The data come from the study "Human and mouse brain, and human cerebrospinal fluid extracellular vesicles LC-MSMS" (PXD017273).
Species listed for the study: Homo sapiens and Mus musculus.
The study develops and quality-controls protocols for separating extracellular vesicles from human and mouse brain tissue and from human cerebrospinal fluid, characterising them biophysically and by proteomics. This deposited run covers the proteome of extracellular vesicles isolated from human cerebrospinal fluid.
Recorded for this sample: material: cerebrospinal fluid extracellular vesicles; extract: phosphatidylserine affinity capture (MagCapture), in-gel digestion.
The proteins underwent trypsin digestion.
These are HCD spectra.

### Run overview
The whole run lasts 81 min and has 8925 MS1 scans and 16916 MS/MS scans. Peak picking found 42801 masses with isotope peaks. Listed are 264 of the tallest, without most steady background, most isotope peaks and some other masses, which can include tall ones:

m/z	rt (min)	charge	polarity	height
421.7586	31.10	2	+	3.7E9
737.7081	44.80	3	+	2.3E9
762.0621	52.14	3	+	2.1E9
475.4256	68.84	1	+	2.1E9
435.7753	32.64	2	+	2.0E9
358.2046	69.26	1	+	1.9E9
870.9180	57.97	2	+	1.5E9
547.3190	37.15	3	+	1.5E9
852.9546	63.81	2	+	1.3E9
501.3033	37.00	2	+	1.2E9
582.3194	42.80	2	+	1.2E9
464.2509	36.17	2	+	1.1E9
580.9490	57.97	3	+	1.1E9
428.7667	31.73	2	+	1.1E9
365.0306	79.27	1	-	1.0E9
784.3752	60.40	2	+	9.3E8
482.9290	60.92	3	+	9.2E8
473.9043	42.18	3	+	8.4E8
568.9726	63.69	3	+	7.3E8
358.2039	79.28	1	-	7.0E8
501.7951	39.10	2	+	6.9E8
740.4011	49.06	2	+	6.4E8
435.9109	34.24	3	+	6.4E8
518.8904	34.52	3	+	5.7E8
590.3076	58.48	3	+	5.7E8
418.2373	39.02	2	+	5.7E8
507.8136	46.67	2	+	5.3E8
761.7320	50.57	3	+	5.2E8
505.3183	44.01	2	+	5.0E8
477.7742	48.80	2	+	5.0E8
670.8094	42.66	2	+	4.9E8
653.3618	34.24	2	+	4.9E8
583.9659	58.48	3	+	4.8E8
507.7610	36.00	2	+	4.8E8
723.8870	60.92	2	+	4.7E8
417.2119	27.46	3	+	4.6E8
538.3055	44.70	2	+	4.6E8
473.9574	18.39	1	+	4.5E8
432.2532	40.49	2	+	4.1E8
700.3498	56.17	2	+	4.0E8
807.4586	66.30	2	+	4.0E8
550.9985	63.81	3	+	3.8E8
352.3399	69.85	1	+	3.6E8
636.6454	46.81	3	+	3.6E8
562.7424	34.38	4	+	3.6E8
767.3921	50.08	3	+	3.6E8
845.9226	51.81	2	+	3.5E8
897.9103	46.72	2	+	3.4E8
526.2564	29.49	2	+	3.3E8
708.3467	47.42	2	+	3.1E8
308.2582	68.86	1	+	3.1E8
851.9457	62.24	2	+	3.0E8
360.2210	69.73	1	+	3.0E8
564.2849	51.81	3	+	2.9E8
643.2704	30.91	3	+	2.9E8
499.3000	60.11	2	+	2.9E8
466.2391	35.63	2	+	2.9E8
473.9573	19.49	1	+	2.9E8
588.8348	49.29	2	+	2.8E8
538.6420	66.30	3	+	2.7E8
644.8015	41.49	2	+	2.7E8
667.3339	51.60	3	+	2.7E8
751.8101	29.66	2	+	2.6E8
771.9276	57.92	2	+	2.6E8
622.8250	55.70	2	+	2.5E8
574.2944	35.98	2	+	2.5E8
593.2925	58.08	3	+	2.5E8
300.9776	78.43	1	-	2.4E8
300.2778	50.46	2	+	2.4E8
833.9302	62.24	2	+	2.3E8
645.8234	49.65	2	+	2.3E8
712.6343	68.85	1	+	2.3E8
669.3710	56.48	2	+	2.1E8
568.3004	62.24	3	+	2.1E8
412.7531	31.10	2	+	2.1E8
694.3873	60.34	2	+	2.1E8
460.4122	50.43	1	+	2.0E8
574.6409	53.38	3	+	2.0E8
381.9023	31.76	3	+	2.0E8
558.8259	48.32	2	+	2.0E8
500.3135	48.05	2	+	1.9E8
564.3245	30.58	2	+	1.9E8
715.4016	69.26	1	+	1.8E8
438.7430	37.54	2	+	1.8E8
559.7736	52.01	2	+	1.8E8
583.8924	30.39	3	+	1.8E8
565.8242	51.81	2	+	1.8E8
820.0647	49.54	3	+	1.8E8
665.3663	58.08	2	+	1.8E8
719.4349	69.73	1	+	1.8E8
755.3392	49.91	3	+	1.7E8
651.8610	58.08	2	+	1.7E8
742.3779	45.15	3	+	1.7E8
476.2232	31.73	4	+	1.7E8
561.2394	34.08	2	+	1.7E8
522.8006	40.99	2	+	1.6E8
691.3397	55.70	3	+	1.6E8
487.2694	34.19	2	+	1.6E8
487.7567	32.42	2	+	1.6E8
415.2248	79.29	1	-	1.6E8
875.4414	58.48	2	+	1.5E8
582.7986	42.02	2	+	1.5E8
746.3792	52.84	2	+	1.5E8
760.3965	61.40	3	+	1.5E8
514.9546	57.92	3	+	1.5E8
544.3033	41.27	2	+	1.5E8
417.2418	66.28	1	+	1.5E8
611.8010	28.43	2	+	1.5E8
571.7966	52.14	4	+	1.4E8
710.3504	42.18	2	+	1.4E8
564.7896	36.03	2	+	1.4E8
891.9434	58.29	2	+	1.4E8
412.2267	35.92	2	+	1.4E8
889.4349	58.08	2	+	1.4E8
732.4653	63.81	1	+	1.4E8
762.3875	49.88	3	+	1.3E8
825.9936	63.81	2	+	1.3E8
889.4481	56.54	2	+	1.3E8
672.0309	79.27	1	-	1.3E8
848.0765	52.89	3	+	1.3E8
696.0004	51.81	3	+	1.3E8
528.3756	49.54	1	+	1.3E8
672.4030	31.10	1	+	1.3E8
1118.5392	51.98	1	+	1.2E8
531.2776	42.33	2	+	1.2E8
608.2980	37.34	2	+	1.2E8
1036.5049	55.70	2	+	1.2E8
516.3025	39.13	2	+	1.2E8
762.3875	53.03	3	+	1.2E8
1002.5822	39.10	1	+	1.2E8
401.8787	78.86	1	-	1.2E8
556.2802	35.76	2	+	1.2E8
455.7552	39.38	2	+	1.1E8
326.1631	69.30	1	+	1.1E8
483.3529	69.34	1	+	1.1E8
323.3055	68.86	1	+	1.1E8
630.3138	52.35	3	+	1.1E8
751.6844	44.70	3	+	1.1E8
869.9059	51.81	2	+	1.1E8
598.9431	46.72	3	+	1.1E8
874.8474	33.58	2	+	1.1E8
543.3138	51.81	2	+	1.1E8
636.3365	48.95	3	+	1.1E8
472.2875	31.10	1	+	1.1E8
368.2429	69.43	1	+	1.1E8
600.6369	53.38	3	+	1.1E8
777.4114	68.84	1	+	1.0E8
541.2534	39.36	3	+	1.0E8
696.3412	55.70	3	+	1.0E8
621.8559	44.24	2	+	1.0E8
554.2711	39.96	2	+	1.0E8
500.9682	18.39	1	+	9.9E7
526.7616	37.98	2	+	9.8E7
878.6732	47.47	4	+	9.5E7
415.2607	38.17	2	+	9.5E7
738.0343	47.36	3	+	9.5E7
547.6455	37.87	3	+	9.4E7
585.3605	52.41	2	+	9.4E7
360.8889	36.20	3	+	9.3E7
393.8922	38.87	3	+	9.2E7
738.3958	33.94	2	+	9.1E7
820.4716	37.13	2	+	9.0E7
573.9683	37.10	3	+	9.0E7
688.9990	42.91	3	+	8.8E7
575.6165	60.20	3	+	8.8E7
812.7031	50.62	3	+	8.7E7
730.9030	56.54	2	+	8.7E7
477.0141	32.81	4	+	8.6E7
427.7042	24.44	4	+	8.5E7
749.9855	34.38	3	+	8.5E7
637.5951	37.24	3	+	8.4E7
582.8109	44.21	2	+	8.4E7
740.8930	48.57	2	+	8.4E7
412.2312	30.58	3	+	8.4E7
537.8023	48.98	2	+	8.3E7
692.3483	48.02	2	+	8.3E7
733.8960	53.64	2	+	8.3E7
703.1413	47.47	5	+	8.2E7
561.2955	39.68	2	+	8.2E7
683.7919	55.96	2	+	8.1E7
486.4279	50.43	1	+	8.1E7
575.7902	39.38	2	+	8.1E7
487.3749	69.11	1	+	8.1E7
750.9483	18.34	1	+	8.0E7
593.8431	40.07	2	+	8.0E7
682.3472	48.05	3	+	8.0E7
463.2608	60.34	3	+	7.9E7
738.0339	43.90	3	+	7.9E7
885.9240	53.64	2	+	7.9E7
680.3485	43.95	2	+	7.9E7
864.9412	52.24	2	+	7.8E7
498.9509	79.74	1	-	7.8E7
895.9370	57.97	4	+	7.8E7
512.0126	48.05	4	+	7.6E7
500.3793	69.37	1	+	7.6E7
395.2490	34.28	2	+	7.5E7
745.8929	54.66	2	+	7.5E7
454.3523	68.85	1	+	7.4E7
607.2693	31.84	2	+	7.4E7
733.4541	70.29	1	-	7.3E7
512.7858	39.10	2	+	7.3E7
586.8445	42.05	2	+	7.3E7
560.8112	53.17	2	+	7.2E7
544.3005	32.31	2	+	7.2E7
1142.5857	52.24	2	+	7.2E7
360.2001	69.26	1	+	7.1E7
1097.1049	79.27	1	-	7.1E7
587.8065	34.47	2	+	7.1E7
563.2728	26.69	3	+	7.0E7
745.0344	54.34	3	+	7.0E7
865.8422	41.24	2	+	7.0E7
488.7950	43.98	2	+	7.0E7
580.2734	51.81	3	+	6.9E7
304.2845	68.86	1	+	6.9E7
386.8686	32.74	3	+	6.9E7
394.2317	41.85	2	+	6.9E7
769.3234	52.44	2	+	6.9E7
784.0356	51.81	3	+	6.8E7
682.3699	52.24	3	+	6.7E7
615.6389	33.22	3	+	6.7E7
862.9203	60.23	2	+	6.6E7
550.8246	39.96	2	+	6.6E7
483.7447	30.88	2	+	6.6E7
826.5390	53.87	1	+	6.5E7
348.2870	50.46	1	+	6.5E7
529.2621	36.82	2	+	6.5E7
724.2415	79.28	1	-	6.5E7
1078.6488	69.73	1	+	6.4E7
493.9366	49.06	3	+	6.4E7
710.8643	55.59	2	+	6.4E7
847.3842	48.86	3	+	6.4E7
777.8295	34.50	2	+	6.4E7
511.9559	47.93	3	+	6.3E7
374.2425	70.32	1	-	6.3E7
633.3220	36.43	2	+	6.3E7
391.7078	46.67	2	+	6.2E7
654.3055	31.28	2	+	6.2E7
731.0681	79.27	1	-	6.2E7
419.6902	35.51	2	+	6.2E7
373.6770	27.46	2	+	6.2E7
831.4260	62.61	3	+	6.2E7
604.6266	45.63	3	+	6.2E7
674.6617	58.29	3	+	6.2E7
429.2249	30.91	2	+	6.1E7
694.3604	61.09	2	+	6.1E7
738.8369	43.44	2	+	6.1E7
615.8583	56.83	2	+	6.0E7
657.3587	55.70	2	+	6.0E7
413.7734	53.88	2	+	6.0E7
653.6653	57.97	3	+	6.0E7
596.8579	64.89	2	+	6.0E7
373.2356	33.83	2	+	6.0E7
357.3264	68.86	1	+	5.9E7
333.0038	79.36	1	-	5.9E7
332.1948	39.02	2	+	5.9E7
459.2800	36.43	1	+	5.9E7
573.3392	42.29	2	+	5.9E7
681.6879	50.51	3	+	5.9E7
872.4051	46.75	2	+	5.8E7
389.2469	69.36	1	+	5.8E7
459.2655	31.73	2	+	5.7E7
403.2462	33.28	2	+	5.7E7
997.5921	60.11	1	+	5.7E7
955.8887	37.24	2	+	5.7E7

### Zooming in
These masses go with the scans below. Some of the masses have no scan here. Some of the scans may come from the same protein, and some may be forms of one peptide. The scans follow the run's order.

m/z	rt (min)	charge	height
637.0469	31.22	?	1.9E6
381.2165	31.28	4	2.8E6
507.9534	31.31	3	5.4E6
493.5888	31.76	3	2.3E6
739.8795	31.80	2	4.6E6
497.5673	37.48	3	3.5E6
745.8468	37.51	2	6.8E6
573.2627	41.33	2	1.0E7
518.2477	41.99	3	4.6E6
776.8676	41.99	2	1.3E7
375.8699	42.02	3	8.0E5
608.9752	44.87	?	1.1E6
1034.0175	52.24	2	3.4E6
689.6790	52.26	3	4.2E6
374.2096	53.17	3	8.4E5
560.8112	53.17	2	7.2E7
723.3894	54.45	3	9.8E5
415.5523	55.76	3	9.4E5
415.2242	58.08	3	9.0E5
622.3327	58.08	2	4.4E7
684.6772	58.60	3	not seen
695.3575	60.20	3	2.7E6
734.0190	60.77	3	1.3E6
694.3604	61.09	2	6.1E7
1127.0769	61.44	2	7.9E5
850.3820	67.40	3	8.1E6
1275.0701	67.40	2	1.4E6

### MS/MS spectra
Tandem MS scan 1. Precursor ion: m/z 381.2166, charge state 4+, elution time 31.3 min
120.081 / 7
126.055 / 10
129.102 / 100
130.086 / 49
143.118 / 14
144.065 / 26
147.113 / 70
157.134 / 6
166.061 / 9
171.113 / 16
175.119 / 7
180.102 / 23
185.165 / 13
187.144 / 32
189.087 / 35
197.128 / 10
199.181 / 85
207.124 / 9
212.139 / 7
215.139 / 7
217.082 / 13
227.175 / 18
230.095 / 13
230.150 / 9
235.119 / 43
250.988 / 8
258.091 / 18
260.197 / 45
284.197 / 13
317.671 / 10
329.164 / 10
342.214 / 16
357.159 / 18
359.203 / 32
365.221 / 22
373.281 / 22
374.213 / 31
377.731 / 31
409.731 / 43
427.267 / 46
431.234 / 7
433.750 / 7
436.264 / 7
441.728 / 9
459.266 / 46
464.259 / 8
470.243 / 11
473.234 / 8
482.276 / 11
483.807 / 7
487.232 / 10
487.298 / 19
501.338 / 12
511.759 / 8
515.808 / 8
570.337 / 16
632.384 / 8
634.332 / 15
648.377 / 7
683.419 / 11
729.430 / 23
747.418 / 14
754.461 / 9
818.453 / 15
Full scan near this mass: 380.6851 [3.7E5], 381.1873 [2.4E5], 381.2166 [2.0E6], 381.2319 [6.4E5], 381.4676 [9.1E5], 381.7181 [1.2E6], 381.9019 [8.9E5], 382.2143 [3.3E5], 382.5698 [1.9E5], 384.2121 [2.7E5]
Assigned peaks: 147.113 y1, 260.197 y2, 373.281 y3, 187.144 y3²⁺, 632.384 y5, 729.430 y6, 365.221 y6²⁺, 433.750 y7²⁺, 482.276 y8²⁺, 217.082 b2, 129.102 y1-H2O, 130.086 y1-NH3, 189.087 a2, 357.159 int(PC(cam)V), 464.259 int(TKPH), 470.243 int(PC(cam)VL)
Call: DTLTKPHPC(cam)VLLK
P(correct): 0.99
From: Copine-6 (CPNE6, O95741)
Probable co-eluting peptide: LIVALM(ox)KPSR (3+, m/z 381.90): 175.119 y1, 227.175 b2, 359.203 y3, 487.298 y4, 634.332 y5, 747.418 y6, 818.453 y7

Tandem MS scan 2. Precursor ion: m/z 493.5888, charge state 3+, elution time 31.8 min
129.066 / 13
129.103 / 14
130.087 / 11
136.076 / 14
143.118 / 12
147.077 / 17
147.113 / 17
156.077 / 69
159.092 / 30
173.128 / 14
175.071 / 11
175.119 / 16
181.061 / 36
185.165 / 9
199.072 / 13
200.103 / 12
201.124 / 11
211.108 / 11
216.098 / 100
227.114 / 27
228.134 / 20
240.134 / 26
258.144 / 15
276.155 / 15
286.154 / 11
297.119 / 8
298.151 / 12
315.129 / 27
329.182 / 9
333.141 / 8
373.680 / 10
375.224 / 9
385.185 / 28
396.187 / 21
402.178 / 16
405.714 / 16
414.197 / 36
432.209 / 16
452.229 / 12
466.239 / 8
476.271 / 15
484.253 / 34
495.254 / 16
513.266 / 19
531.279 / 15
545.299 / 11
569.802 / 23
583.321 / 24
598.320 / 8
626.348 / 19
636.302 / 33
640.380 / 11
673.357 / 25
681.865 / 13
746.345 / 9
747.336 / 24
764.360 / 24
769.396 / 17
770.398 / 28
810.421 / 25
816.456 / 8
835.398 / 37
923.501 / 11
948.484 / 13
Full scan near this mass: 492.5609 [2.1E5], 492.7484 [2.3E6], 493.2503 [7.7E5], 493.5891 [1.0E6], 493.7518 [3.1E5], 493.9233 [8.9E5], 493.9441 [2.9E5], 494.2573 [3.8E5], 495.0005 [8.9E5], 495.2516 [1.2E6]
Assigned peaks: 147.113 y1, 276.155 y2, 375.224 y3, 476.271 y4, 636.302 y5, 764.360 y6, 835.398 y7, 948.484 y8, 175.071 b2, 333.141 b4, 432.209 b5, 531.279 b6, 129.103 y1-H2O, 130.087 y1-NH3, 258.144 y2-H2O, 746.345 y6-H2O, 747.336 y6-NH3, 373.680 y6-H2O²⁺, 315.129 b4-H2O, 414.197 b5-H2O, 513.266 b6-H2O, 626.348 b7-H2O, 147.077 a2
Call: SSGTVVLAQC(cam)TVEK
P(correct): 0.99
From: Copine-6 (CPNE6, O95741)

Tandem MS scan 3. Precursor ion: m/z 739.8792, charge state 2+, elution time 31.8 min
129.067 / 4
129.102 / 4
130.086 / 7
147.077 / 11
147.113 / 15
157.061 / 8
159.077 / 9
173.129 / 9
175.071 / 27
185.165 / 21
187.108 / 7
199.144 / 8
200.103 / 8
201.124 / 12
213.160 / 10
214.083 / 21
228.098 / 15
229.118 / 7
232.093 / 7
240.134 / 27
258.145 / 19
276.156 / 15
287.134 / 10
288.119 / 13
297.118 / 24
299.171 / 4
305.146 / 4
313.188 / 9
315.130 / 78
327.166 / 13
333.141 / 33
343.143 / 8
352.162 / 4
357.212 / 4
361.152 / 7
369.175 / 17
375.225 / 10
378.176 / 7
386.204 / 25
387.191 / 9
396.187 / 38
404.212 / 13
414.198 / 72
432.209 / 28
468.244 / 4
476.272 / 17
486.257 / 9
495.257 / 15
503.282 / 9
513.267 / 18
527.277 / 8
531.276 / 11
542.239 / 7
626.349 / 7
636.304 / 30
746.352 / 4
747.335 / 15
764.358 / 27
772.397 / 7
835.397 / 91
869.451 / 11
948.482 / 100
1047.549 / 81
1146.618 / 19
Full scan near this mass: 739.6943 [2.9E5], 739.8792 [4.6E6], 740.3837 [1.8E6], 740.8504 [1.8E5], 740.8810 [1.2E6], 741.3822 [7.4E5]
The same neutral mass as scan 2, in a different charge state and at about the same time. The peaks in common include scan 2's y1, y2, y3, y4, y5, y6, y7 and y8.
Assigned peaks: 147.113 y1, 276.156 y2, 375.225 y3, 476.272 y4, 636.304 y5, 764.358 y6, 835.397 y7, 948.482 y8, 1047.549 y9, 1146.618 y10, 175.071 b2, 232.093 b3, 333.141 b4, 432.209 b5, 531.276 b6, 129.102 y1-H2O, 130.086 y1-NH3, 258.145 y2-H2O, 357.212 y3-H2O, 746.352 y6-H2O, 747.335 y6-NH3, 157.061 b2-H2O, 214.083 b3-H2O, 315.130 b4-H2O, 414.198 b5-H2O, 513.267 b6-H2O, 626.349 b7-H2O, 147.077 a2, 305.146 a4, 404.212 a5, 503.282 a6, 159.077 int(GT), 173.129 int(TV-CO), 185.165 int(VL-CO), 199.144 int(VV), 200.103 int(AQ), 201.124 int(TV), 213.160 int(VL), 229.118 int(VE), 313.188 int(LAQ), 343.143 int(C(cam)TV-H2O), 361.152 int(C(cam)TV)
Call: SSGTVVLAQC(cam)TVEK
P(correct): 0.99
From: Copine-6 (CPNE6, O95741)

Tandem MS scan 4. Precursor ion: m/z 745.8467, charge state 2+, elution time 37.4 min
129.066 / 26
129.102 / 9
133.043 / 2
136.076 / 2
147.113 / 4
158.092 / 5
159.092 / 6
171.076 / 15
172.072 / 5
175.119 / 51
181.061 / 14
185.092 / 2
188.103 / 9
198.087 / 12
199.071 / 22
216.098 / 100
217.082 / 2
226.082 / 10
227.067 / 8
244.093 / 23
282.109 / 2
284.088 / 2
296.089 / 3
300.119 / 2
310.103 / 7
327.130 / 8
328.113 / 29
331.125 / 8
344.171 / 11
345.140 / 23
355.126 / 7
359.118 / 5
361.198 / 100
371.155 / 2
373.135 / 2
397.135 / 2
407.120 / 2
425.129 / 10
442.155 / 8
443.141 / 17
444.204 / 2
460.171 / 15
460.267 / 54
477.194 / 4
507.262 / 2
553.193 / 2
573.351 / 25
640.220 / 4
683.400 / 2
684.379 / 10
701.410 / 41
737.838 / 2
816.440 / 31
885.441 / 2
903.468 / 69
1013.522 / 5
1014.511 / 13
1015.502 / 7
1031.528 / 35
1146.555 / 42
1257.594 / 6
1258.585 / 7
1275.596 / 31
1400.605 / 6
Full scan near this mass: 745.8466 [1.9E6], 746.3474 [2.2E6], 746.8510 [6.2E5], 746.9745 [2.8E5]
Assigned peaks: 175.119 y1, 361.198 y2, 460.267 y3, 573.351 y4, 701.410 y5, 816.440 y6, 903.468 y7, 1031.528 y8, 1146.555 y9, 1275.596 y10, 216.098 b2, 345.140 b3, 460.171 b4, 158.092 y1-NH3, 344.171 y2-NH3, 684.379 y5-NH3, 1013.522 y8-H2O, 507.262 y8-H2O²⁺, 1257.594 y10-H2O, 198.087 b2-H2O, 199.071 b2-NH3, 327.130 b3-H2O, 328.113 b3-NH3, 442.155 b4-H2O, 443.141 b4-NH3, 188.103 a2, 226.082 int(NE-H2O), 244.093 int(NE), 331.125 int(DQS), 355.126 int(EDQ-H2O), 359.118 int(NED), 373.135 int(EDQ), 159.092 imm W
Call: TNEDQSDQLVWR
P(correct): 0.99
From: Copine-6 (CPNE6, O95741)

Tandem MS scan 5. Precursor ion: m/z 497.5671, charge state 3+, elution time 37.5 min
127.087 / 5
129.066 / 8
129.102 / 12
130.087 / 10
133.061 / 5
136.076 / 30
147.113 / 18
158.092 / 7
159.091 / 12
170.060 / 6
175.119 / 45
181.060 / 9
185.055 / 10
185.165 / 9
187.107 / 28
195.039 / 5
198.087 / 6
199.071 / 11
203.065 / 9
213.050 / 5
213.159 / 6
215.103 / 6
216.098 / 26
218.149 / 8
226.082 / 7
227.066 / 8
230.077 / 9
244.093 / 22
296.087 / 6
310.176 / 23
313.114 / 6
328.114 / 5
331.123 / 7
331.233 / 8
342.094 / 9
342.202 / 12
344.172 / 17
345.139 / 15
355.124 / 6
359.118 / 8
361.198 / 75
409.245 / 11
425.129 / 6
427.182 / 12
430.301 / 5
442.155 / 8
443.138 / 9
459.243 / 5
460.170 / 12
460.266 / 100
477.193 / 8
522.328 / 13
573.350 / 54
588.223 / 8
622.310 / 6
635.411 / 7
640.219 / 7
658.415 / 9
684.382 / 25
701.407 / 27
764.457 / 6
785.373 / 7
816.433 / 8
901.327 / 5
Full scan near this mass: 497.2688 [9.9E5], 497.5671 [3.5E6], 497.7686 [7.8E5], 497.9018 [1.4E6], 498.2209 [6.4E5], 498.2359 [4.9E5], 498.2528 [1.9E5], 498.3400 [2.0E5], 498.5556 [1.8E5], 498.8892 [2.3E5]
Same neutral mass as scan 4, at another charge and at about the same time. Shared peaks include scan 4's b3, b4, y1, y2, y3, y4, y5 and y6.
Assigned peaks: 175.119 y1, 361.198 y2, 460.266 y3, 573.350 y4, 701.407 y5, 816.433 y6, 216.098 b2, 345.139 b3, 460.170 b4, 588.223 b5, 158.092 y1-NH3, 344.172 y2-NH3, 684.382 y5-NH3, 198.087 b2-H2O, 199.071 b2-NH3, 328.114 b3-NH3, 442.155 b4-H2O, 443.138 b4-NH3, 185.055 int(SD-H2O), 185.165 int(LV-CO), 203.065 int(SD), 213.159 int(LV), 226.082 int(NE-H2O), 244.093 int(NE), 313.114 int(DQS-H2O), 331.123 int(DQS), 159.091 imm W
Call: TNEDQSDQLVWR
P(correct): 0.99
From: Copine-6 (CPNE6, O95741)
Probable co-eluting peptide: DNELLVYK (2+, m/z 497.27): 147.113 y1, 230.077 b2, 310.176 y2, 359.118 b3, 409.245 y3, 522.328 y4, 635.411 y5, 764.457 y6

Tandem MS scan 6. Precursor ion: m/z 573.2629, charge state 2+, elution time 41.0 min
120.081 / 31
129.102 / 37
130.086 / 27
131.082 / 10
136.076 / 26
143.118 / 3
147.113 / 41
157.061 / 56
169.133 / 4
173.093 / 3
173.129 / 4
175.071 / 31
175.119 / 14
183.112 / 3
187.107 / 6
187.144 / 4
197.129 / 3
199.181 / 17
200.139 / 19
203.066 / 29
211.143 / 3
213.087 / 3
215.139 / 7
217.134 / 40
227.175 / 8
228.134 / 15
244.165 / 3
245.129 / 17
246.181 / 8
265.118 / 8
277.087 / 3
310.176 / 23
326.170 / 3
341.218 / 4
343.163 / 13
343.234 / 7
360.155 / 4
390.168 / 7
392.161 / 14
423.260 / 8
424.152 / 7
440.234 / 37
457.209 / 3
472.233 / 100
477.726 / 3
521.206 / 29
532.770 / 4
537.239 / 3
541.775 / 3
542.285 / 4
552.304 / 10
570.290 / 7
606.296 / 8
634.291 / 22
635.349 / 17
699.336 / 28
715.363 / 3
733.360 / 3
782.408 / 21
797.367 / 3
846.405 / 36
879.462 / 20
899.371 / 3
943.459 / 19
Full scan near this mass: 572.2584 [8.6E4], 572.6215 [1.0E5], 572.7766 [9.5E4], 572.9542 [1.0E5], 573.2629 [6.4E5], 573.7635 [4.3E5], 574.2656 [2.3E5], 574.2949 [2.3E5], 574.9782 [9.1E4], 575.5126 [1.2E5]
Assigned peaks: 147.113 y1, 310.176 y2, 423.260 y3, 552.304 y4, 699.336 y5, 846.405 y6, 943.459 y7, 472.233 y7²⁺, 203.066 b2, 129.102 y1-H2O, 130.086 y1-NH3, 782.408 y6-CH4SO, 879.462 y7-CH4SO, 440.234 y7-CH4SO²⁺, 175.071 a2, 213.087 int(DP), 217.134 int(PF-CO), 245.129 int(PF), 277.087 int(M(ox)E), 360.155 int(DPF), 390.168 int(M(ox)EI), 392.161 int(PFM(ox)), 424.152 int(FM(ox)E), 521.206 int(PFM(ox)E), 537.239 int(FM(ox)EI), 634.291 int(PFM(ox)EI), 120.081 imm F, 136.076 imm Y
Call: SDPFM(ox)EIYK
P(correct): 0.99
From: Copine-6 (CPNE6, O95741)

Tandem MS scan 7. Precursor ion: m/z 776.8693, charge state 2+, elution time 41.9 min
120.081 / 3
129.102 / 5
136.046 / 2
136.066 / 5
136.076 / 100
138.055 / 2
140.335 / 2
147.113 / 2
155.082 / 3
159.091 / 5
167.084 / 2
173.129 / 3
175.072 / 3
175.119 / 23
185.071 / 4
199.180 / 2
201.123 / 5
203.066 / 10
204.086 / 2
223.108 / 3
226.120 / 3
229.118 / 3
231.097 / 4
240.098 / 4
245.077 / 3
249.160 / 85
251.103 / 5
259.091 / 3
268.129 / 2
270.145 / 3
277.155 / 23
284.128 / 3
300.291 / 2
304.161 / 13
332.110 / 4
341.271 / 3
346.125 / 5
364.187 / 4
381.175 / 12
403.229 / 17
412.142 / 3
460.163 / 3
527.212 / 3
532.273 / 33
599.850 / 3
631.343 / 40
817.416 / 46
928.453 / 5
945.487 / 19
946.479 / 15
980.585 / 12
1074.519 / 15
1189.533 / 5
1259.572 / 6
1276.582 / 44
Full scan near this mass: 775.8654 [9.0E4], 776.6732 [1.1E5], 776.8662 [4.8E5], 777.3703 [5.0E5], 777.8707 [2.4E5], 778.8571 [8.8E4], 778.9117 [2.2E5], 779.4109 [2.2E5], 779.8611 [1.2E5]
Assigned peaks: 175.119 y1, 304.161 y2, 403.229 y3, 532.273 y4, 631.343 y5, 817.416 y6, 945.487 y7, 1074.519 y8, 1276.582 y10, 277.155 b2, 364.187 b3, 928.453 y7-NH3, 249.160 a2, 175.072 int(SD-CO), 201.123 int(VE-CO), 203.066 int(SD), 223.108 int(YS-CO), 229.118 int(VE), 245.077 int(DE), 251.103 int(YS), 332.110 int(SDE), 136.076 imm Y, 159.091 imm W
Call: LYSDEQWVEVER
P(correct): 0.99
From: Copine-6 (CPNE6, O95741)

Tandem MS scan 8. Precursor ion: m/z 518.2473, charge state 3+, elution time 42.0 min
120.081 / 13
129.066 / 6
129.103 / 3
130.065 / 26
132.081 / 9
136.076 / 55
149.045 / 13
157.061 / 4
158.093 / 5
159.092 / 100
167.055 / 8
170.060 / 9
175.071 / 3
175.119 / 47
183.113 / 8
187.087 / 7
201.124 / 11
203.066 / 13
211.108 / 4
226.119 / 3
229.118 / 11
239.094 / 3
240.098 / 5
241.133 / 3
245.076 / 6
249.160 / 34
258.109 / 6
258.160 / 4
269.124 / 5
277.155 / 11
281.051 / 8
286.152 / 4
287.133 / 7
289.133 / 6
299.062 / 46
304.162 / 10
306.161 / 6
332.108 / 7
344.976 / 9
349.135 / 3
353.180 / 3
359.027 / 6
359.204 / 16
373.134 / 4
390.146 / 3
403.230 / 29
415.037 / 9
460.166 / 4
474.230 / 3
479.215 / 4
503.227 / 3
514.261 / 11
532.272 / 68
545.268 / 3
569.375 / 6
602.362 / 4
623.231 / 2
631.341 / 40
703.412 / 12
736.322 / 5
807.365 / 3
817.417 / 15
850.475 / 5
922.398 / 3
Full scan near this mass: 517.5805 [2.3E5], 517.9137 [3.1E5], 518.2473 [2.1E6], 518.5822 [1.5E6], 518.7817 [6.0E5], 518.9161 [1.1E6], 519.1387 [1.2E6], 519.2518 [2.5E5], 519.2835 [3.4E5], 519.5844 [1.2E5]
The same neutral mass as scan 7, in a different charge state and at about the same time. The peaks in common include scan 7's b2, y1, y2, y3, y4, y5 and y6.
Assigned peaks: 175.119 y1, 304.162 y2, 403.230 y3, 532.272 y4, 631.341 y5, 817.417 y6, 277.155 b2, 479.215 b4, 736.322 b6, 922.398 b7, 158.093 y1-NH3, 286.152 y2-H2O, 287.133 y2-NH3, 514.261 y4-H2O, 249.160 a2, 175.071 int(SD-CO), 201.124 int(VE-CO), 203.066 int(SD), 211.108 int(VE-H2O), 229.118 int(VE), 240.098 int(EQ-H2O), 245.076 int(DE), 258.109 int(EQ), 332.108 int(SDE), 373.134 int(DEQ), 460.166 int(SDEQ), 136.076 imm Y, 159.092 imm W
Call: LYSDEQWVEVER
P(correct): 0.99
From: Copine-6 (CPNE6, O95741)

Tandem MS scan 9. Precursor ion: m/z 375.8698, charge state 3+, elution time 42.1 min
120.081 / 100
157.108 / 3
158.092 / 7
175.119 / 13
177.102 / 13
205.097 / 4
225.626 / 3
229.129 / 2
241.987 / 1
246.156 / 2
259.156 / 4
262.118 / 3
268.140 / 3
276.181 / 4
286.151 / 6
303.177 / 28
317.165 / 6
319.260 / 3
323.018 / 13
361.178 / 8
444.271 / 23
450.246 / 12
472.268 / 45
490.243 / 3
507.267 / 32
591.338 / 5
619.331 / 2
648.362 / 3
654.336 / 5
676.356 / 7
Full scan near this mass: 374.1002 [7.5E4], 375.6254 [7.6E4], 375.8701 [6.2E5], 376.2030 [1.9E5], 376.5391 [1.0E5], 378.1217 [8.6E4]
Assigned peaks: 175.119 y1, 246.156 y2, 303.177 y3, 450.246 y4, 225.626 y4²⁺, 507.267 y5, 654.336 y6, 472.268 b4, 619.331 b5, 676.356 b6, 157.108 y1-H2O, 158.092 y1-NH3, 229.129 y2-NH3, 286.151 y3-NH3, 490.243 y5-NH3, 276.181 a2, 444.271 a4, 591.338 a5, 648.362 a6, 177.102 int(FG-CO), 205.097 int(FG), 262.118 int(GFG), 120.081 imm F
Call: RFPAFGFGAR
P(correct): 0.99
From: Copine-6 (CPNE6, O95741)

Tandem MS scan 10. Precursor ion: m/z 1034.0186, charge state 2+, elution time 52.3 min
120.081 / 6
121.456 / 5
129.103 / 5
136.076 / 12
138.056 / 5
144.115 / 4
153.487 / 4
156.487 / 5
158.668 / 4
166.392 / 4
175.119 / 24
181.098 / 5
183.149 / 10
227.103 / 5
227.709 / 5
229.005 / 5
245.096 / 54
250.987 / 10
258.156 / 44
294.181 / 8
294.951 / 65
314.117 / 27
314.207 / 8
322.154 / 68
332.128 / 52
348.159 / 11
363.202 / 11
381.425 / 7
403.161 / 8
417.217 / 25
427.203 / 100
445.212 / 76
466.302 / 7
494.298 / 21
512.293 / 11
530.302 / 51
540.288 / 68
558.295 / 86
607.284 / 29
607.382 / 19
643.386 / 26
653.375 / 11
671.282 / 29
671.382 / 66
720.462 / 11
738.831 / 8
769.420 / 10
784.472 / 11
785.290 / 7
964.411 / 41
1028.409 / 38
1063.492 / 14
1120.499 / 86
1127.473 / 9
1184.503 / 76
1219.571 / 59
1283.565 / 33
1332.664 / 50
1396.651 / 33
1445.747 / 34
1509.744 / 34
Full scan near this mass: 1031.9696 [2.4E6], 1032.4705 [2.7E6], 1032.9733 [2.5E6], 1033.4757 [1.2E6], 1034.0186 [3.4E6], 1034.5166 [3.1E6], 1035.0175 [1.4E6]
Assigned peaks: 175.119 y1, 322.154 y2, 671.282 y5, 1028.409 y9, 1127.473 y10, 1184.503 y11, 1283.565 y12, 1396.651 y13, 1509.744 y14, 445.212 b4, 558.295 b5, 671.382 b6, 784.472 b7, 258.156 y2-CH4SO, 607.284 y5-CH4SO, 964.411 y9-CH4SO, 1120.499 y11-CH4SO, 1219.571 y12-CH4SO, 1445.747 y14-CH4SO, 294.181 b3-CH4SO, 427.203 b4-H2O, 494.298 b5-CH4SO, 540.288 b5-H2O, 607.382 b6-CH4SO, 653.375 b6-H2O, 720.462 b7-CH4SO, 183.149 a2, 417.217 a4, 530.302 a5, 643.386 a6, 245.096 int(PM(ox)), 314.117 int(PM(ox)S-H2O), 314.207 int(SII), 332.128 int(PM(ox)S), 348.159 int(M(ox)SI), 120.081 imm F
Call: LPM(ox)SIIIVGVGNADFSDM(ox)R
P(correct): 0.99
From: Copine-6 (CPNE6, O95741)

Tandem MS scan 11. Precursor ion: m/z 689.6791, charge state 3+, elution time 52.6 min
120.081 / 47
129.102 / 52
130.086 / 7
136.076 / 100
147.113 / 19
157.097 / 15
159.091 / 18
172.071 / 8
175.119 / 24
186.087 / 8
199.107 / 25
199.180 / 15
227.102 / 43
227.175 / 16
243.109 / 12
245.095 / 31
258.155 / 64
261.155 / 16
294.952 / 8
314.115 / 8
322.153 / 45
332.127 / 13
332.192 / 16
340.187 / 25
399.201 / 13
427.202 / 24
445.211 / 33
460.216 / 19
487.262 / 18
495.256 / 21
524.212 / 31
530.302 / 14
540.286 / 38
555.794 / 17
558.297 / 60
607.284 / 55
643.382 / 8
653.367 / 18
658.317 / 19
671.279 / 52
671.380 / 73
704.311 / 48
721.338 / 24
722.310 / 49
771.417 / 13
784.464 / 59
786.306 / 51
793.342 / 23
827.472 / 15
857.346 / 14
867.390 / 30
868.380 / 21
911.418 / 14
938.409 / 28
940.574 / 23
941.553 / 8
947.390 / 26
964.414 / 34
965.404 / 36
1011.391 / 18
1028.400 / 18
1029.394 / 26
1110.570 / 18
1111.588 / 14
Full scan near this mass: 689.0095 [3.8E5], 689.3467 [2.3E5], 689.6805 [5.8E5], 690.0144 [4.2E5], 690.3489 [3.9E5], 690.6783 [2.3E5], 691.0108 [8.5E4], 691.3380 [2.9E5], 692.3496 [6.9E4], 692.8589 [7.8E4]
The same neutral mass as scan 10, at another charge and at about the same time. Recurring here: scan 10's b4, b5, b6, b7, y1, y2, y5 and y9.
Assigned peaks: 175.119 y1, 322.153 y2, 524.212 y4, 671.279 y5, 786.306 y6, 857.346 y7, 1028.400 y9, 445.211 b4, 558.297 b5, 671.380 b6, 784.464 b7, 258.155 y2-CH4SO, 460.216 y4-CH4SO, 607.284 y5-CH4SO, 722.310 y6-CH4SO, 793.342 y7-CH4SO, 964.414 y9-CH4SO, 1011.391 y9-NH3, 427.202 b4-H2O, 540.286 b5-H2O, 653.367 b6-H2O, 530.302 a5, 643.382 a6, 243.109 int(GNA), 314.115 int(PM(ox)S-H2O), 332.127 int(PM(ox)S), 120.081 imm F
Call: LPM(ox)SIIIVGVGNADFSDM(ox)R
P(correct): 0.99
From: Copine-6 (CPNE6, O95741)

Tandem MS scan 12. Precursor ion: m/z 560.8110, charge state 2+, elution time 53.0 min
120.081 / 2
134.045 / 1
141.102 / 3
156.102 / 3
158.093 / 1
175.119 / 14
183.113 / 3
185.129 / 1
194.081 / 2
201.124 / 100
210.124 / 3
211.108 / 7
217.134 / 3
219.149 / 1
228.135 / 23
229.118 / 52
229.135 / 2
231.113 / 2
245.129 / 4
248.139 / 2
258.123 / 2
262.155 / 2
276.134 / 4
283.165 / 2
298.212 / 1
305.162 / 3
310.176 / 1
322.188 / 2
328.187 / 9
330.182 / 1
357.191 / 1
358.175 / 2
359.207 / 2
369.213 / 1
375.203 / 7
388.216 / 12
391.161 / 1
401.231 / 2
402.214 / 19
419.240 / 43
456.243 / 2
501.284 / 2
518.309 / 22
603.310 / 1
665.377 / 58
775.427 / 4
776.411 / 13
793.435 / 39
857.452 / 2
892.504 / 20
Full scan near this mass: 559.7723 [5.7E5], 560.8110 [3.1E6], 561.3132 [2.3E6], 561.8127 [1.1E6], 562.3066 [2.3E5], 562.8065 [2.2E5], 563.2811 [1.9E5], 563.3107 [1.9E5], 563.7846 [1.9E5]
Assigned peaks: 175.119 y1, 322.188 y2, 419.240 y3, 518.309 y4, 665.377 y5, 793.435 y6, 892.504 y7, 229.118 b2, 328.187 b3, 456.243 b4, 603.310 b5, 158.093 y1-NH3, 305.162 y2-NH3, 401.231 y3-H2O, 402.214 y3-NH3, 501.284 y4-NH3, 776.411 y6-NH3, 211.108 b2-H2O, 310.176 b3-H2O, 201.124 a2, 217.134 int(PF-CO), 228.135 int(VQ), 245.129 int(PF), 248.139 int(QF-CO), 276.134 int(QF), 375.203 int(VQF), 120.081 imm F, 229.135 int(VQ) 13C
Call: DIVQFVPFR
P(correct): 0.99
From: Copine-6 (CPNE6, O95741) (or a close relative)

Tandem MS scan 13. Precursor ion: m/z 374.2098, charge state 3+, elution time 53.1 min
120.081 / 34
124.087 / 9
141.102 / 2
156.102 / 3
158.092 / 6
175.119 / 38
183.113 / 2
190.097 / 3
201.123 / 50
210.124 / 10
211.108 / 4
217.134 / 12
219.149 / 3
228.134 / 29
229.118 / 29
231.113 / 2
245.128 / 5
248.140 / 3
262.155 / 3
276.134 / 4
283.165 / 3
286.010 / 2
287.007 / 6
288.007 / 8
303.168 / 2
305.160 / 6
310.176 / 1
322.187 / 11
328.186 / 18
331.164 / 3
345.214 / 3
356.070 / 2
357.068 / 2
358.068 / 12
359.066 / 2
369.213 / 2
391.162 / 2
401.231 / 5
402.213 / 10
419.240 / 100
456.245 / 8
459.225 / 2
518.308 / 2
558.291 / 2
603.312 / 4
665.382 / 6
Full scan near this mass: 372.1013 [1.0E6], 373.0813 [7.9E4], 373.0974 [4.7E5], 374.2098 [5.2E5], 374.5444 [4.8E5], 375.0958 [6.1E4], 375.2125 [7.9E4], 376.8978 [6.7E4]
The same neutral mass as scan 12, at another charge and at about the same time. Recurring here: scan 12's b3, b4, b5, y1, y2, y3, y4 and y5.
Assigned peaks: 175.119 y1, 322.187 y2, 419.240 y3, 210.124 y3²⁺, 518.308 y4, 665.382 y5, 229.118 b2, 328.186 b3, 456.245 b4, 603.312 b5, 158.092 y1-NH3, 305.160 y2-NH3, 401.231 y3-H2O, 402.213 y3-NH3, 211.108 b2-H2O, 310.176 b3-H2O, 201.123 a2, 217.134 int(PF-CO), 228.134 int(VQ), 245.128 int(PF), 248.140 int(QF-CO), 276.134 int(QF), 120.081 imm F
Call: DIVQFVPFR
P(correct): 0.99
From: Copine-6 (CPNE6, O95741) (or a close relative)

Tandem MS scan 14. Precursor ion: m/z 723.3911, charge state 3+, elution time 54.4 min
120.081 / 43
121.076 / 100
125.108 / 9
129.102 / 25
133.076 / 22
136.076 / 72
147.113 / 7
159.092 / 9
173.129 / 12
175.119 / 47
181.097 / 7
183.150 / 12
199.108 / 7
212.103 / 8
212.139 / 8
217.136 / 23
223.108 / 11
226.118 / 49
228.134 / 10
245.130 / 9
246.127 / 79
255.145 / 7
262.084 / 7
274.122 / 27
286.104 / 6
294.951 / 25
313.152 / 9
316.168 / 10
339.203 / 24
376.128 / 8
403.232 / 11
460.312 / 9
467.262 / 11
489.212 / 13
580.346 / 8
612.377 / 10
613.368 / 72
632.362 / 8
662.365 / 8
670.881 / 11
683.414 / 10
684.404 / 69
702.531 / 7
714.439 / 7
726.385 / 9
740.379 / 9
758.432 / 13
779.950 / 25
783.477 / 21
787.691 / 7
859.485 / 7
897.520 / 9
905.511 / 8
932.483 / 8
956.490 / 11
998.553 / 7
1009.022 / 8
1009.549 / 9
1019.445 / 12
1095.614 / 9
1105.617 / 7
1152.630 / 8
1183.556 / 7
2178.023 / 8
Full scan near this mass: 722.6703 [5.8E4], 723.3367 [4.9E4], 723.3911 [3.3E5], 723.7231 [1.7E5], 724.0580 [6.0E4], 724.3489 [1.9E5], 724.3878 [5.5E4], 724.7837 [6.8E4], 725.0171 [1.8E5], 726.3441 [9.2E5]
Assigned peaks: 175.119 y1, 403.232 y3, 613.368 y5, 684.404 y6, 783.477 y7, 897.520 y8, 998.553 y9, 1095.614 y10, 1152.630 y11, 274.122 b2, 740.379 b6, 246.127 a2, 313.152 int(PTN), 339.203 int(LPQ), 467.262 int(PQIQ), 580.346 int(PQIQL), 136.076 imm Y
Call: C(cam)LPQIQLYGPTNVAPIIN(deam)R
P(correct): 0.98
From: Copine-6 (CPNE6, O95741)

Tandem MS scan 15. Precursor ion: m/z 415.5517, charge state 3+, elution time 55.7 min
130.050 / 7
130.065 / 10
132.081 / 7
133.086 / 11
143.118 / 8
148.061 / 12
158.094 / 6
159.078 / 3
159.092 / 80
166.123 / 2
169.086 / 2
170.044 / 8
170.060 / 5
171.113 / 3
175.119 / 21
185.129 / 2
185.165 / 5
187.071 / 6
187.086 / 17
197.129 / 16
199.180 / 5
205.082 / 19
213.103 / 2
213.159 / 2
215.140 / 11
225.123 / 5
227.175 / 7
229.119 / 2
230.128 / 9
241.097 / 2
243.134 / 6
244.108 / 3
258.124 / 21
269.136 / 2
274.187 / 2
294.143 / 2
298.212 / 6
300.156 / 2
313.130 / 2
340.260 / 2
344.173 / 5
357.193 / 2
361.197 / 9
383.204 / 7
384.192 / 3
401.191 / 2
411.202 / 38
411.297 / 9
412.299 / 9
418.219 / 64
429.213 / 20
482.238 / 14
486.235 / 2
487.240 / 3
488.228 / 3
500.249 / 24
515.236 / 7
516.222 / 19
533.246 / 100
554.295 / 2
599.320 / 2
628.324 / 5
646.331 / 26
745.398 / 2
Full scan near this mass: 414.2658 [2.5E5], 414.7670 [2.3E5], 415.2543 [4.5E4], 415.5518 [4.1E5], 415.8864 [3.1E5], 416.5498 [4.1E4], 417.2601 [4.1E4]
Assigned peaks: 175.119 y1, 361.197 y2, 418.219 y3, 533.246 y4, 646.331 y5, 745.398 y6, 243.134 b2, 429.213 b3, 500.249 b4, 599.320 b5, 158.094 y1-NH3, 344.173 y2-NH3, 401.191 y3-NH3, 515.236 y4-H2O, 516.222 y4-NH3, 225.123 b2-H2O, 411.202 b3-H2O, 482.238 b4-H2O, 215.140 a2, 143.118 int(AV-CO), 171.113 int(AV), 185.165 int(VL-CO), 213.159 int(VL), 229.119 int(LN(deam)), 230.128 int(WA-CO), 244.108 int(GW), 258.124 int(WA), 357.193 int(WAV), 159.092 imm W
Call: ELWAVLN(deam)GWR
P(correct): 0.99
From: Sorcin (SRI, P30626)

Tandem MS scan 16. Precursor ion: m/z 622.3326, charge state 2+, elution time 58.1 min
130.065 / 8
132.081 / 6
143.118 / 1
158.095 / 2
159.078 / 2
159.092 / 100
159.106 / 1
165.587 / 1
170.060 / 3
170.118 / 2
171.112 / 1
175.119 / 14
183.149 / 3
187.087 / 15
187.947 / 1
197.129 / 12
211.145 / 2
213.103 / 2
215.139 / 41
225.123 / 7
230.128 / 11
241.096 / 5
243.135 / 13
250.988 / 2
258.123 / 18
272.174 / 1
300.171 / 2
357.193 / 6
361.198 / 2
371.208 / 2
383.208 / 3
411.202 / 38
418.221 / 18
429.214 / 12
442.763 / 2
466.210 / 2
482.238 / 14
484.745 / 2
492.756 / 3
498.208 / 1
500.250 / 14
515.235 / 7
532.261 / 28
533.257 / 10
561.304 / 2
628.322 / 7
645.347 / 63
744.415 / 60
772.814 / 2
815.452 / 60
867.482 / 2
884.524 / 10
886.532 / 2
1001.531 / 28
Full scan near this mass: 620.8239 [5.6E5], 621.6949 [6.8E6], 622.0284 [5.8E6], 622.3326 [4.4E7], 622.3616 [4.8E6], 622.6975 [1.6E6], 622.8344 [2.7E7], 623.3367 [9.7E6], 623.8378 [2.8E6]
Against scan 15, this peptide measures about 0.98 Da lighter. Shared peaks include scan 15's b2, b3, b4, y1, y2 and y3. Moved by the same mass: scan 15's y4 to 532.261, y5 to 645.347, y6 to 744.415.
Assigned peaks: 175.119 y1, 361.198 y2, 418.221 y3, 532.261 y4, 645.347 y5, 744.415 y6, 815.452 y7, 1001.531 y8, 243.135 b2, 429.214 b3, 500.250 b4, 158.095 y1-NH3, 515.235 y4-NH3, 628.322 y5-NH3, 492.756 y8-NH3²⁺, 225.123 b2-H2O, 411.202 b3-H2O, 482.238 b4-H2O, 215.139 a2, 143.118 int(AV-CO), 171.112 int(AV), 230.128 int(WA-CO), 258.123 int(WA), 272.174 int(LW-CO), 300.171 int(LW), 357.193 int(WAV), 371.208 int(LWA), 159.092 imm W
Call: ELWAVLNGWR
P(correct): 0.99
From: Sorcin (SRI, P30626)

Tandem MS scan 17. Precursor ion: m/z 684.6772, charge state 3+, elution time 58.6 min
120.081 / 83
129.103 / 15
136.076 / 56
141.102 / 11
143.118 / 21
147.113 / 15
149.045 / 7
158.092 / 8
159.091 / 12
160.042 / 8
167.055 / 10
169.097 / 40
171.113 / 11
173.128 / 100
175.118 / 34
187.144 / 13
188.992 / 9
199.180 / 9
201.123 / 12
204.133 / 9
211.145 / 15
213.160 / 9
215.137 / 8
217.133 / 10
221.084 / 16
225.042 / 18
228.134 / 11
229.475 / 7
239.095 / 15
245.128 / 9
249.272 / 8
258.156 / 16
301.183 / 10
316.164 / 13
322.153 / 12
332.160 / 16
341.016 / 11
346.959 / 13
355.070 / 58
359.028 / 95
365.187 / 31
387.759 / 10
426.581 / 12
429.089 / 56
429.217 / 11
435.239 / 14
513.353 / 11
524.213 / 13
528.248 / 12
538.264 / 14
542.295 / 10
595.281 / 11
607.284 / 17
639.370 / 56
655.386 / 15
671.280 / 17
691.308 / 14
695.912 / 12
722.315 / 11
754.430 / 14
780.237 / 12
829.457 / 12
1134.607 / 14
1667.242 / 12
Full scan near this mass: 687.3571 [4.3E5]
Against scan 11, the neutral mass is about 15.01 Da lighter. Shared peaks include that scan's y1, y2, y4 and y5.
Assigned peaks: 175.118 y1, 322.153 y2, 524.213 y4, 671.280 y5, 211.145 b2, 429.217 b4, 542.295 b5, 655.386 b6, 158.092 y1-NH3, 258.156 y2-CH4SO, 607.284 y5-CH4SO, 722.315 y6-CH4SO, 120.081 imm F
Call: LPMSIIIVGVGN(deam)ADFSDM(ox)R
P(correct): 0.70
Runners-up: LPMSIIIVGVGNADFSDM(ox)R isolated at M+1 [0.05]
Deamidation and a 13C precursor both add about 1 Da.
From: Copine-6 (CPNE6, O95741), if the peptide is right

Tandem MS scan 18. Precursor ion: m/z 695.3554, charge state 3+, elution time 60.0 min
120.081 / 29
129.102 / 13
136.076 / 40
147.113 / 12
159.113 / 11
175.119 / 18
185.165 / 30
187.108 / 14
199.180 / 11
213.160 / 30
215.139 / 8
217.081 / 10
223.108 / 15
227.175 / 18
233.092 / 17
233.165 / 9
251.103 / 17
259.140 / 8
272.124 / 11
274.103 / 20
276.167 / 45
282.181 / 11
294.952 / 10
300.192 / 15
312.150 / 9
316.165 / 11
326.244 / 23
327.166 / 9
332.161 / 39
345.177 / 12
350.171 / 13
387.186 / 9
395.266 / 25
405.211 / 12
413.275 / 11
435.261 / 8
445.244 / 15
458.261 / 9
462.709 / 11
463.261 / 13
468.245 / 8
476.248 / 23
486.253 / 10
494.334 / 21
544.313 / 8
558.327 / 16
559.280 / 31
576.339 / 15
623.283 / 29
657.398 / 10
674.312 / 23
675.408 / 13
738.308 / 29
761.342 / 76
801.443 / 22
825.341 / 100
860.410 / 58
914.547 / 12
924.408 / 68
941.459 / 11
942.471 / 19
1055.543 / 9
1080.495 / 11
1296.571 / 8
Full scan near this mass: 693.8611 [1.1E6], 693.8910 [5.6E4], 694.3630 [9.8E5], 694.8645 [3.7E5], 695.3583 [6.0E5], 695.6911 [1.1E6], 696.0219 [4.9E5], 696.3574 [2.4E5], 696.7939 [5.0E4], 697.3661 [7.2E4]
Assigned peaks: 175.119 y1, 276.167 y2, 405.211 y3, 476.248 y4, 623.283 y5, 738.308 y6, 825.341 y7, 924.408 y8, 462.709 y8²⁺, 1080.495 y10, 1296.571 y12, 251.103 b2, 350.171 b3, 463.261 b4, 576.339 b5, 675.408 b6, 259.140 y2-NH3, 559.280 y5-CH4SO, 674.312 y6-CH4SO, 761.342 y7-CH4SO, 860.410 y8-CH4SO, 233.092 b2-H2O, 332.161 b3-H2O, 445.244 b4-H2O, 558.327 b5-H2O, 657.398 b6-H2O, 223.108 a2, 435.261 a4, 159.113 int(SV-CO), 185.165 int(VL-CO), 187.108 int(SV), 199.180 int(LL-CO), 213.160 int(VL), 215.139 int(LT), 217.081 int(TD), 227.175 int(LL), 272.124 int(DGV), 274.103 int(TDG), 282.181 int(SVL-H2O), 300.192 int(SVL), 326.244 int(VLL), 387.186 int(LTDG), 413.275 int(SVLL), 136.076 imm Y
Call: YSVLLVLTDGVVSDM(ox)AETR
P(correct): 0.99
From: Copine-6 (CPNE6, O95741)

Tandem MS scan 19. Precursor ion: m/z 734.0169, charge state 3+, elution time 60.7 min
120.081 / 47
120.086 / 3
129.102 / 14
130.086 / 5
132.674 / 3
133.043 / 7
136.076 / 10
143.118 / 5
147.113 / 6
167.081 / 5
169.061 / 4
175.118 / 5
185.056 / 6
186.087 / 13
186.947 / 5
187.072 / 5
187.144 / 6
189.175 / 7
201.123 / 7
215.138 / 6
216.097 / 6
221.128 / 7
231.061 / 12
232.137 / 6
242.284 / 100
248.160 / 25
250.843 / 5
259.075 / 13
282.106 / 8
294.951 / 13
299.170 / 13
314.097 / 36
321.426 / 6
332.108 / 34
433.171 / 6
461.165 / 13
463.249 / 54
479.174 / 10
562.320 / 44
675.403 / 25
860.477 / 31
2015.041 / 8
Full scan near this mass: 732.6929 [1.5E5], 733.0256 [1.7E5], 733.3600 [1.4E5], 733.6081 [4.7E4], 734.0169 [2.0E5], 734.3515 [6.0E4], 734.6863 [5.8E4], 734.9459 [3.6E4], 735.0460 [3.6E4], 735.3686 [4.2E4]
Assigned peaks: 147.113 y1, 248.160 y2, 463.249 y4, 562.320 y5, 675.403 y6, 860.477 y8, 231.061 b2, 332.108 b3, 479.174 b4, 129.102 y1-H2O, 130.086 y1-NH3, 314.097 b3-H2O, 461.165 b4-H2O, 186.087 int(GQ), 187.144 int(TL-CO), 215.138 int(TL), 216.097 int(SQ), 299.170 int(LGQ), 120.081 imm F, 133.043 imm C(cam)
Call: N(deam)DTFLGSTEC(cam)TLGQIVSQTK
P(correct): 0.90
From: Copine-6 (CPNE6, O95741)

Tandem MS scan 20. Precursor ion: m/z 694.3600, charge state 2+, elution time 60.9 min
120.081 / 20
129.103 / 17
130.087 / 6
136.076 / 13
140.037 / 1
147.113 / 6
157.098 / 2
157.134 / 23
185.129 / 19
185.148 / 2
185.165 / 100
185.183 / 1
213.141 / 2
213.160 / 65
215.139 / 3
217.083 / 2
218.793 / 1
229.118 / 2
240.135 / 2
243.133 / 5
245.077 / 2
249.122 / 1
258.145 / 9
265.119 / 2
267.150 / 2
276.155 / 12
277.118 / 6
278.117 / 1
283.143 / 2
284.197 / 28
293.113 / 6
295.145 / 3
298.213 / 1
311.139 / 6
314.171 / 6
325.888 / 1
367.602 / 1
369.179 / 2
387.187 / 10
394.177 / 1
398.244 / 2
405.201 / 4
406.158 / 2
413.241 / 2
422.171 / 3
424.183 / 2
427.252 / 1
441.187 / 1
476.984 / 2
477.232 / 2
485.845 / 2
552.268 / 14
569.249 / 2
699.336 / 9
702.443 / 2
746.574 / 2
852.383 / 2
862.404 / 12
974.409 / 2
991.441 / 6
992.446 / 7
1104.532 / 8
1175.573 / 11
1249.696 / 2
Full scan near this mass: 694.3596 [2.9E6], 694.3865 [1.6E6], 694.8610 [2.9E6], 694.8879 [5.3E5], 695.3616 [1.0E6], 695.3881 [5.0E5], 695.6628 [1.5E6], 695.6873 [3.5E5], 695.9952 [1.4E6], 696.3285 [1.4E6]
Assigned peaks: 147.113 y1, 276.155 y2, 405.201 y3, 552.268 y4, 699.336 y5, 862.404 y6, 991.441 y7, 1104.532 y8, 1175.573 y9, 213.160 b2, 284.197 b3, 129.103 y1-H2O, 130.087 y1-NH3, 258.145 y2-H2O, 387.187 y3-H2O, 974.409 y7-NH3, 185.165 a2, 157.134 int(LA-CO), 185.129 int(LA), 215.139 int(LE-CO), 243.133 int(LE), 249.122 int(FE-CO), 265.119 int(EY-CO), 267.150 int(FF-CO), 277.118 int(FE), 283.143 int(YF-CO), 293.113 int(EY), 295.145 int(FF), 298.213 int(LAL), 311.139 int(YF), 314.171 int(ALE), 477.232 int(ALEY), 120.081 imm F, 136.076 imm Y, 992.446 y7 13C
Call: VLALEYFFEEK
P(correct): 0.50
Runners-up: VLAIEYFFEEK [0.50]
I/L variants: identical fragment masses.
From: Copine-6 (CPNE6, O95741)

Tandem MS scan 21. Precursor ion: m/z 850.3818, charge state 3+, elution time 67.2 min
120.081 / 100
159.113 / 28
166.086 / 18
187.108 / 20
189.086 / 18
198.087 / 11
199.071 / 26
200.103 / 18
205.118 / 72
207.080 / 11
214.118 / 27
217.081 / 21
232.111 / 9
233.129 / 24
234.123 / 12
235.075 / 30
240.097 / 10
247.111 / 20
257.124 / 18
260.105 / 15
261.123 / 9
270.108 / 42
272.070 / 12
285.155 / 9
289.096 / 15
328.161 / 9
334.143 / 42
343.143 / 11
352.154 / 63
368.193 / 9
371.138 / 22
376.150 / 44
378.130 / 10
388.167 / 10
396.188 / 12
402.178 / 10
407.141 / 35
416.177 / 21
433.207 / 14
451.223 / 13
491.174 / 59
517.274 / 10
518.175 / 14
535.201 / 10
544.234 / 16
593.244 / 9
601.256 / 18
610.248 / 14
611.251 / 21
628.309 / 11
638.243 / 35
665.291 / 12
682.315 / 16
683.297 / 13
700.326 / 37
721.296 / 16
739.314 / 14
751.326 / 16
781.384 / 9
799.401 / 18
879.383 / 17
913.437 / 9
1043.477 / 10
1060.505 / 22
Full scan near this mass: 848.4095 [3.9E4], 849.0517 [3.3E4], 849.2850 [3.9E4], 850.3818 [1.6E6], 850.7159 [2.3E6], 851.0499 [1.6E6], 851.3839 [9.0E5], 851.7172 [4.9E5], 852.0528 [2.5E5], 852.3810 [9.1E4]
Assigned peaks: 205.118 y2, 352.154 y3, 451.223 y4, 611.251 y5, 739.314 y6, 217.081 b2, 416.177 b4, 544.234 b5, 601.256 b6, 700.326 b7, 799.401 b8, 913.437 b9, 1060.505 b10, 187.108 y2-H2O, 334.143 y3-H2O, 433.207 y4-H2O, 593.244 y5-H2O, 721.296 y6-H2O, 199.071 b2-H2O, 270.108 b3-H2O, 682.315 b7-H2O, 683.297 b7-NH3, 781.384 b8-H2O, 1043.477 b10-NH3, 189.086 a2, 200.103 int(AQ), 207.080 int(M(ox)S-CO), 214.118 int(VN), 232.111 int(C(cam)V-CO), 233.129 int(PY-CO), 235.075 int(M(ox)S), 247.111 int(VM(ox)), 257.124 int(QQ), 260.105 int(C(cam)V), 261.123 int(PY), 285.155 int(QGV), 289.096 int(QC(cam)), 328.161 int(AQQ), 376.150 int(PYD), 378.130 int(DDF), 388.167 int(QC(cam)V), 402.178 int(IQC(cam)), 407.141 int(C(cam)VM(ox)), 491.174 int(PYDD), 535.201 int(QC(cam)VM(ox)), 638.243 int(PYDDF), 751.326 int(PYDDFI), 120.081 imm F
Call: DTAQQGVVNFPYDDFIQC(cam)VM(ox)SV
P(correct): 0.99
From: Sorcin (SRI, P30626)

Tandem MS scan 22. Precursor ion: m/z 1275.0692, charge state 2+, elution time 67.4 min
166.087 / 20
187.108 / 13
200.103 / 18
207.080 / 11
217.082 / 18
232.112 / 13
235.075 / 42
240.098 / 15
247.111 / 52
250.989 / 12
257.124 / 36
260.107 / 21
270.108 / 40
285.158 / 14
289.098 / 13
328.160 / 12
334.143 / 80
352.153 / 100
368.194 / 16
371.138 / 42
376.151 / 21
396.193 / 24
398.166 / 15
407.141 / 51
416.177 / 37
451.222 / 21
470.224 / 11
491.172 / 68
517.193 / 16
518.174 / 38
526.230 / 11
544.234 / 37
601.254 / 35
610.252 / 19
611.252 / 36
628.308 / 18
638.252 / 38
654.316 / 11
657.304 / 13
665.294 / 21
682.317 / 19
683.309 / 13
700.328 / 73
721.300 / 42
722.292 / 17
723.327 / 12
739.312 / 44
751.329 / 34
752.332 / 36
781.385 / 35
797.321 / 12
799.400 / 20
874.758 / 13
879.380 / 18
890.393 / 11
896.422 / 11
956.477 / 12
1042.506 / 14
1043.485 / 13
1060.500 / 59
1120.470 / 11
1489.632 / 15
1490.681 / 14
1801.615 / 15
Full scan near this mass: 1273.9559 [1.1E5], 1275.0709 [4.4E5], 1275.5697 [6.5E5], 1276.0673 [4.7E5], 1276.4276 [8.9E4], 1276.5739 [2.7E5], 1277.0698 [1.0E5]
Same neutral mass as scan 21, in a different charge state and at about the same time. The peaks in common include scan 21's b6, b7, b8, b10, y3, y4, y5 and y6.
Assigned peaks: 352.153 y3, 451.222 y4, 611.252 y5, 739.312 y6, 1489.632 y12, 217.082 b2, 416.177 b4, 544.234 b5, 601.254 b6, 700.328 b7, 799.400 b8, 1060.500 b10, 187.108 y2-H2O, 334.143 y3-H2O, 721.300 y6-H2O, 722.292 y6-NH3, 270.108 b3-H2O, 398.166 b4-H2O, 526.230 b5-H2O, 682.317 b7-H2O, 781.385 b8-H2O, 1042.506 b10-H2O, 1043.485 b10-NH3, 200.103 int(AQ), 207.080 int(M(ox)S-CO), 232.112 int(C(cam)V-CO), 235.075 int(M(ox)S), 247.111 int(VM(ox)), 257.124 int(QQ), 260.107 int(C(cam)V), 285.158 int(QGV), 289.098 int(QC(cam)), 328.160 int(AQQ), 376.151 int(PYD), 407.141 int(C(cam)VM(ox)), 751.329 int(PYDDFI)
Call: DTAQQGVVNFPYDDFIQC(cam)VM(ox)SV
P(correct): 0.99
From: Sorcin (SRI, P30626)

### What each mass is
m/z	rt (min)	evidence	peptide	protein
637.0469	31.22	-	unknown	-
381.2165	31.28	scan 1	DTLTKPHPC(cam)VLLK	CPNE6
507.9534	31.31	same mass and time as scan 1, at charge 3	DTLTKPHPC(cam)VLLK	CPNE6
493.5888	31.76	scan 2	SSGTVVLAQC(cam)TVEK	CPNE6
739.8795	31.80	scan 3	SSGTVVLAQC(cam)TVEK	CPNE6
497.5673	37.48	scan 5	TNEDQSDQLVWR	CPNE6
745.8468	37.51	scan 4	TNEDQSDQLVWR	CPNE6
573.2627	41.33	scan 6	SDPFM(ox)EIYK	CPNE6
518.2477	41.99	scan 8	LYSDEQWVEVER	CPNE6
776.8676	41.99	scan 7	LYSDEQWVEVER	CPNE6
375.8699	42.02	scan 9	RFPAFGFGAR	CPNE6
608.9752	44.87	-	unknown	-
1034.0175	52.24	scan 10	LPM(ox)SIIIVGVGNADFSDM(ox)R	CPNE6
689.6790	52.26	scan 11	LPM(ox)SIIIVGVGNADFSDM(ox)R	CPNE6
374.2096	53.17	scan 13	DIVQFVPFR	CPNE6 (or a close relative)
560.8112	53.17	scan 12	DIVQFVPFR	CPNE6 (or a close relative)
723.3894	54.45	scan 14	C(cam)LPQIQLYGPTNVAPIIN(deam)R	CPNE6
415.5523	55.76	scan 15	ELWAVLN(deam)GWR	SRI
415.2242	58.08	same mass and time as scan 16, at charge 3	ELWAVLNGWR	SRI
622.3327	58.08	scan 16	ELWAVLNGWR	SRI
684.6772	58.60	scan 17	LPMSIIIVGVGN(deam)ADFSDM(ox)R (uncertain)	CPNE6, if the peptide is right
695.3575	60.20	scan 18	YSVLLVLTDGVVSDM(ox)AETR	CPNE6
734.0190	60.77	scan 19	N(deam)DTFLGSTEC(cam)TLGQIVSQTK	CPNE6
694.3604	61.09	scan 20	VLALEYFFEEK (I or L uncertain)	CPNE6
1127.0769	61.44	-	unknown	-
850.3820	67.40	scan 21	DTAQQGVVNFPYDDFIQC(cam)VM(ox)SV	SRI
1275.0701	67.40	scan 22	DTAQQGVVNFPYDDFIQC(cam)VM(ox)SV	SRI

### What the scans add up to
- Scans 1, 2, 3, 4, 5, 6, 7, 8, 9, 10, 11, 12, 13, 14, 18, 19 and 20: 12 peptides of Copine-6 (CPNE6, O95741). These scans cover residues 35-59, 74-84, 103-122, 172-192, 278-291, 356-365, 400-418, 435-453, 462-480 and 500-508 of its 557 residues. 1 of the peptides could also come from a close relative. Scan 17 may belong here too.
- Scans 15, 16, 21 and 22: 2 peptides of Sorcin (SRI, P30626). These scans cover residues 97-106 and 177-198 of its 198 residues.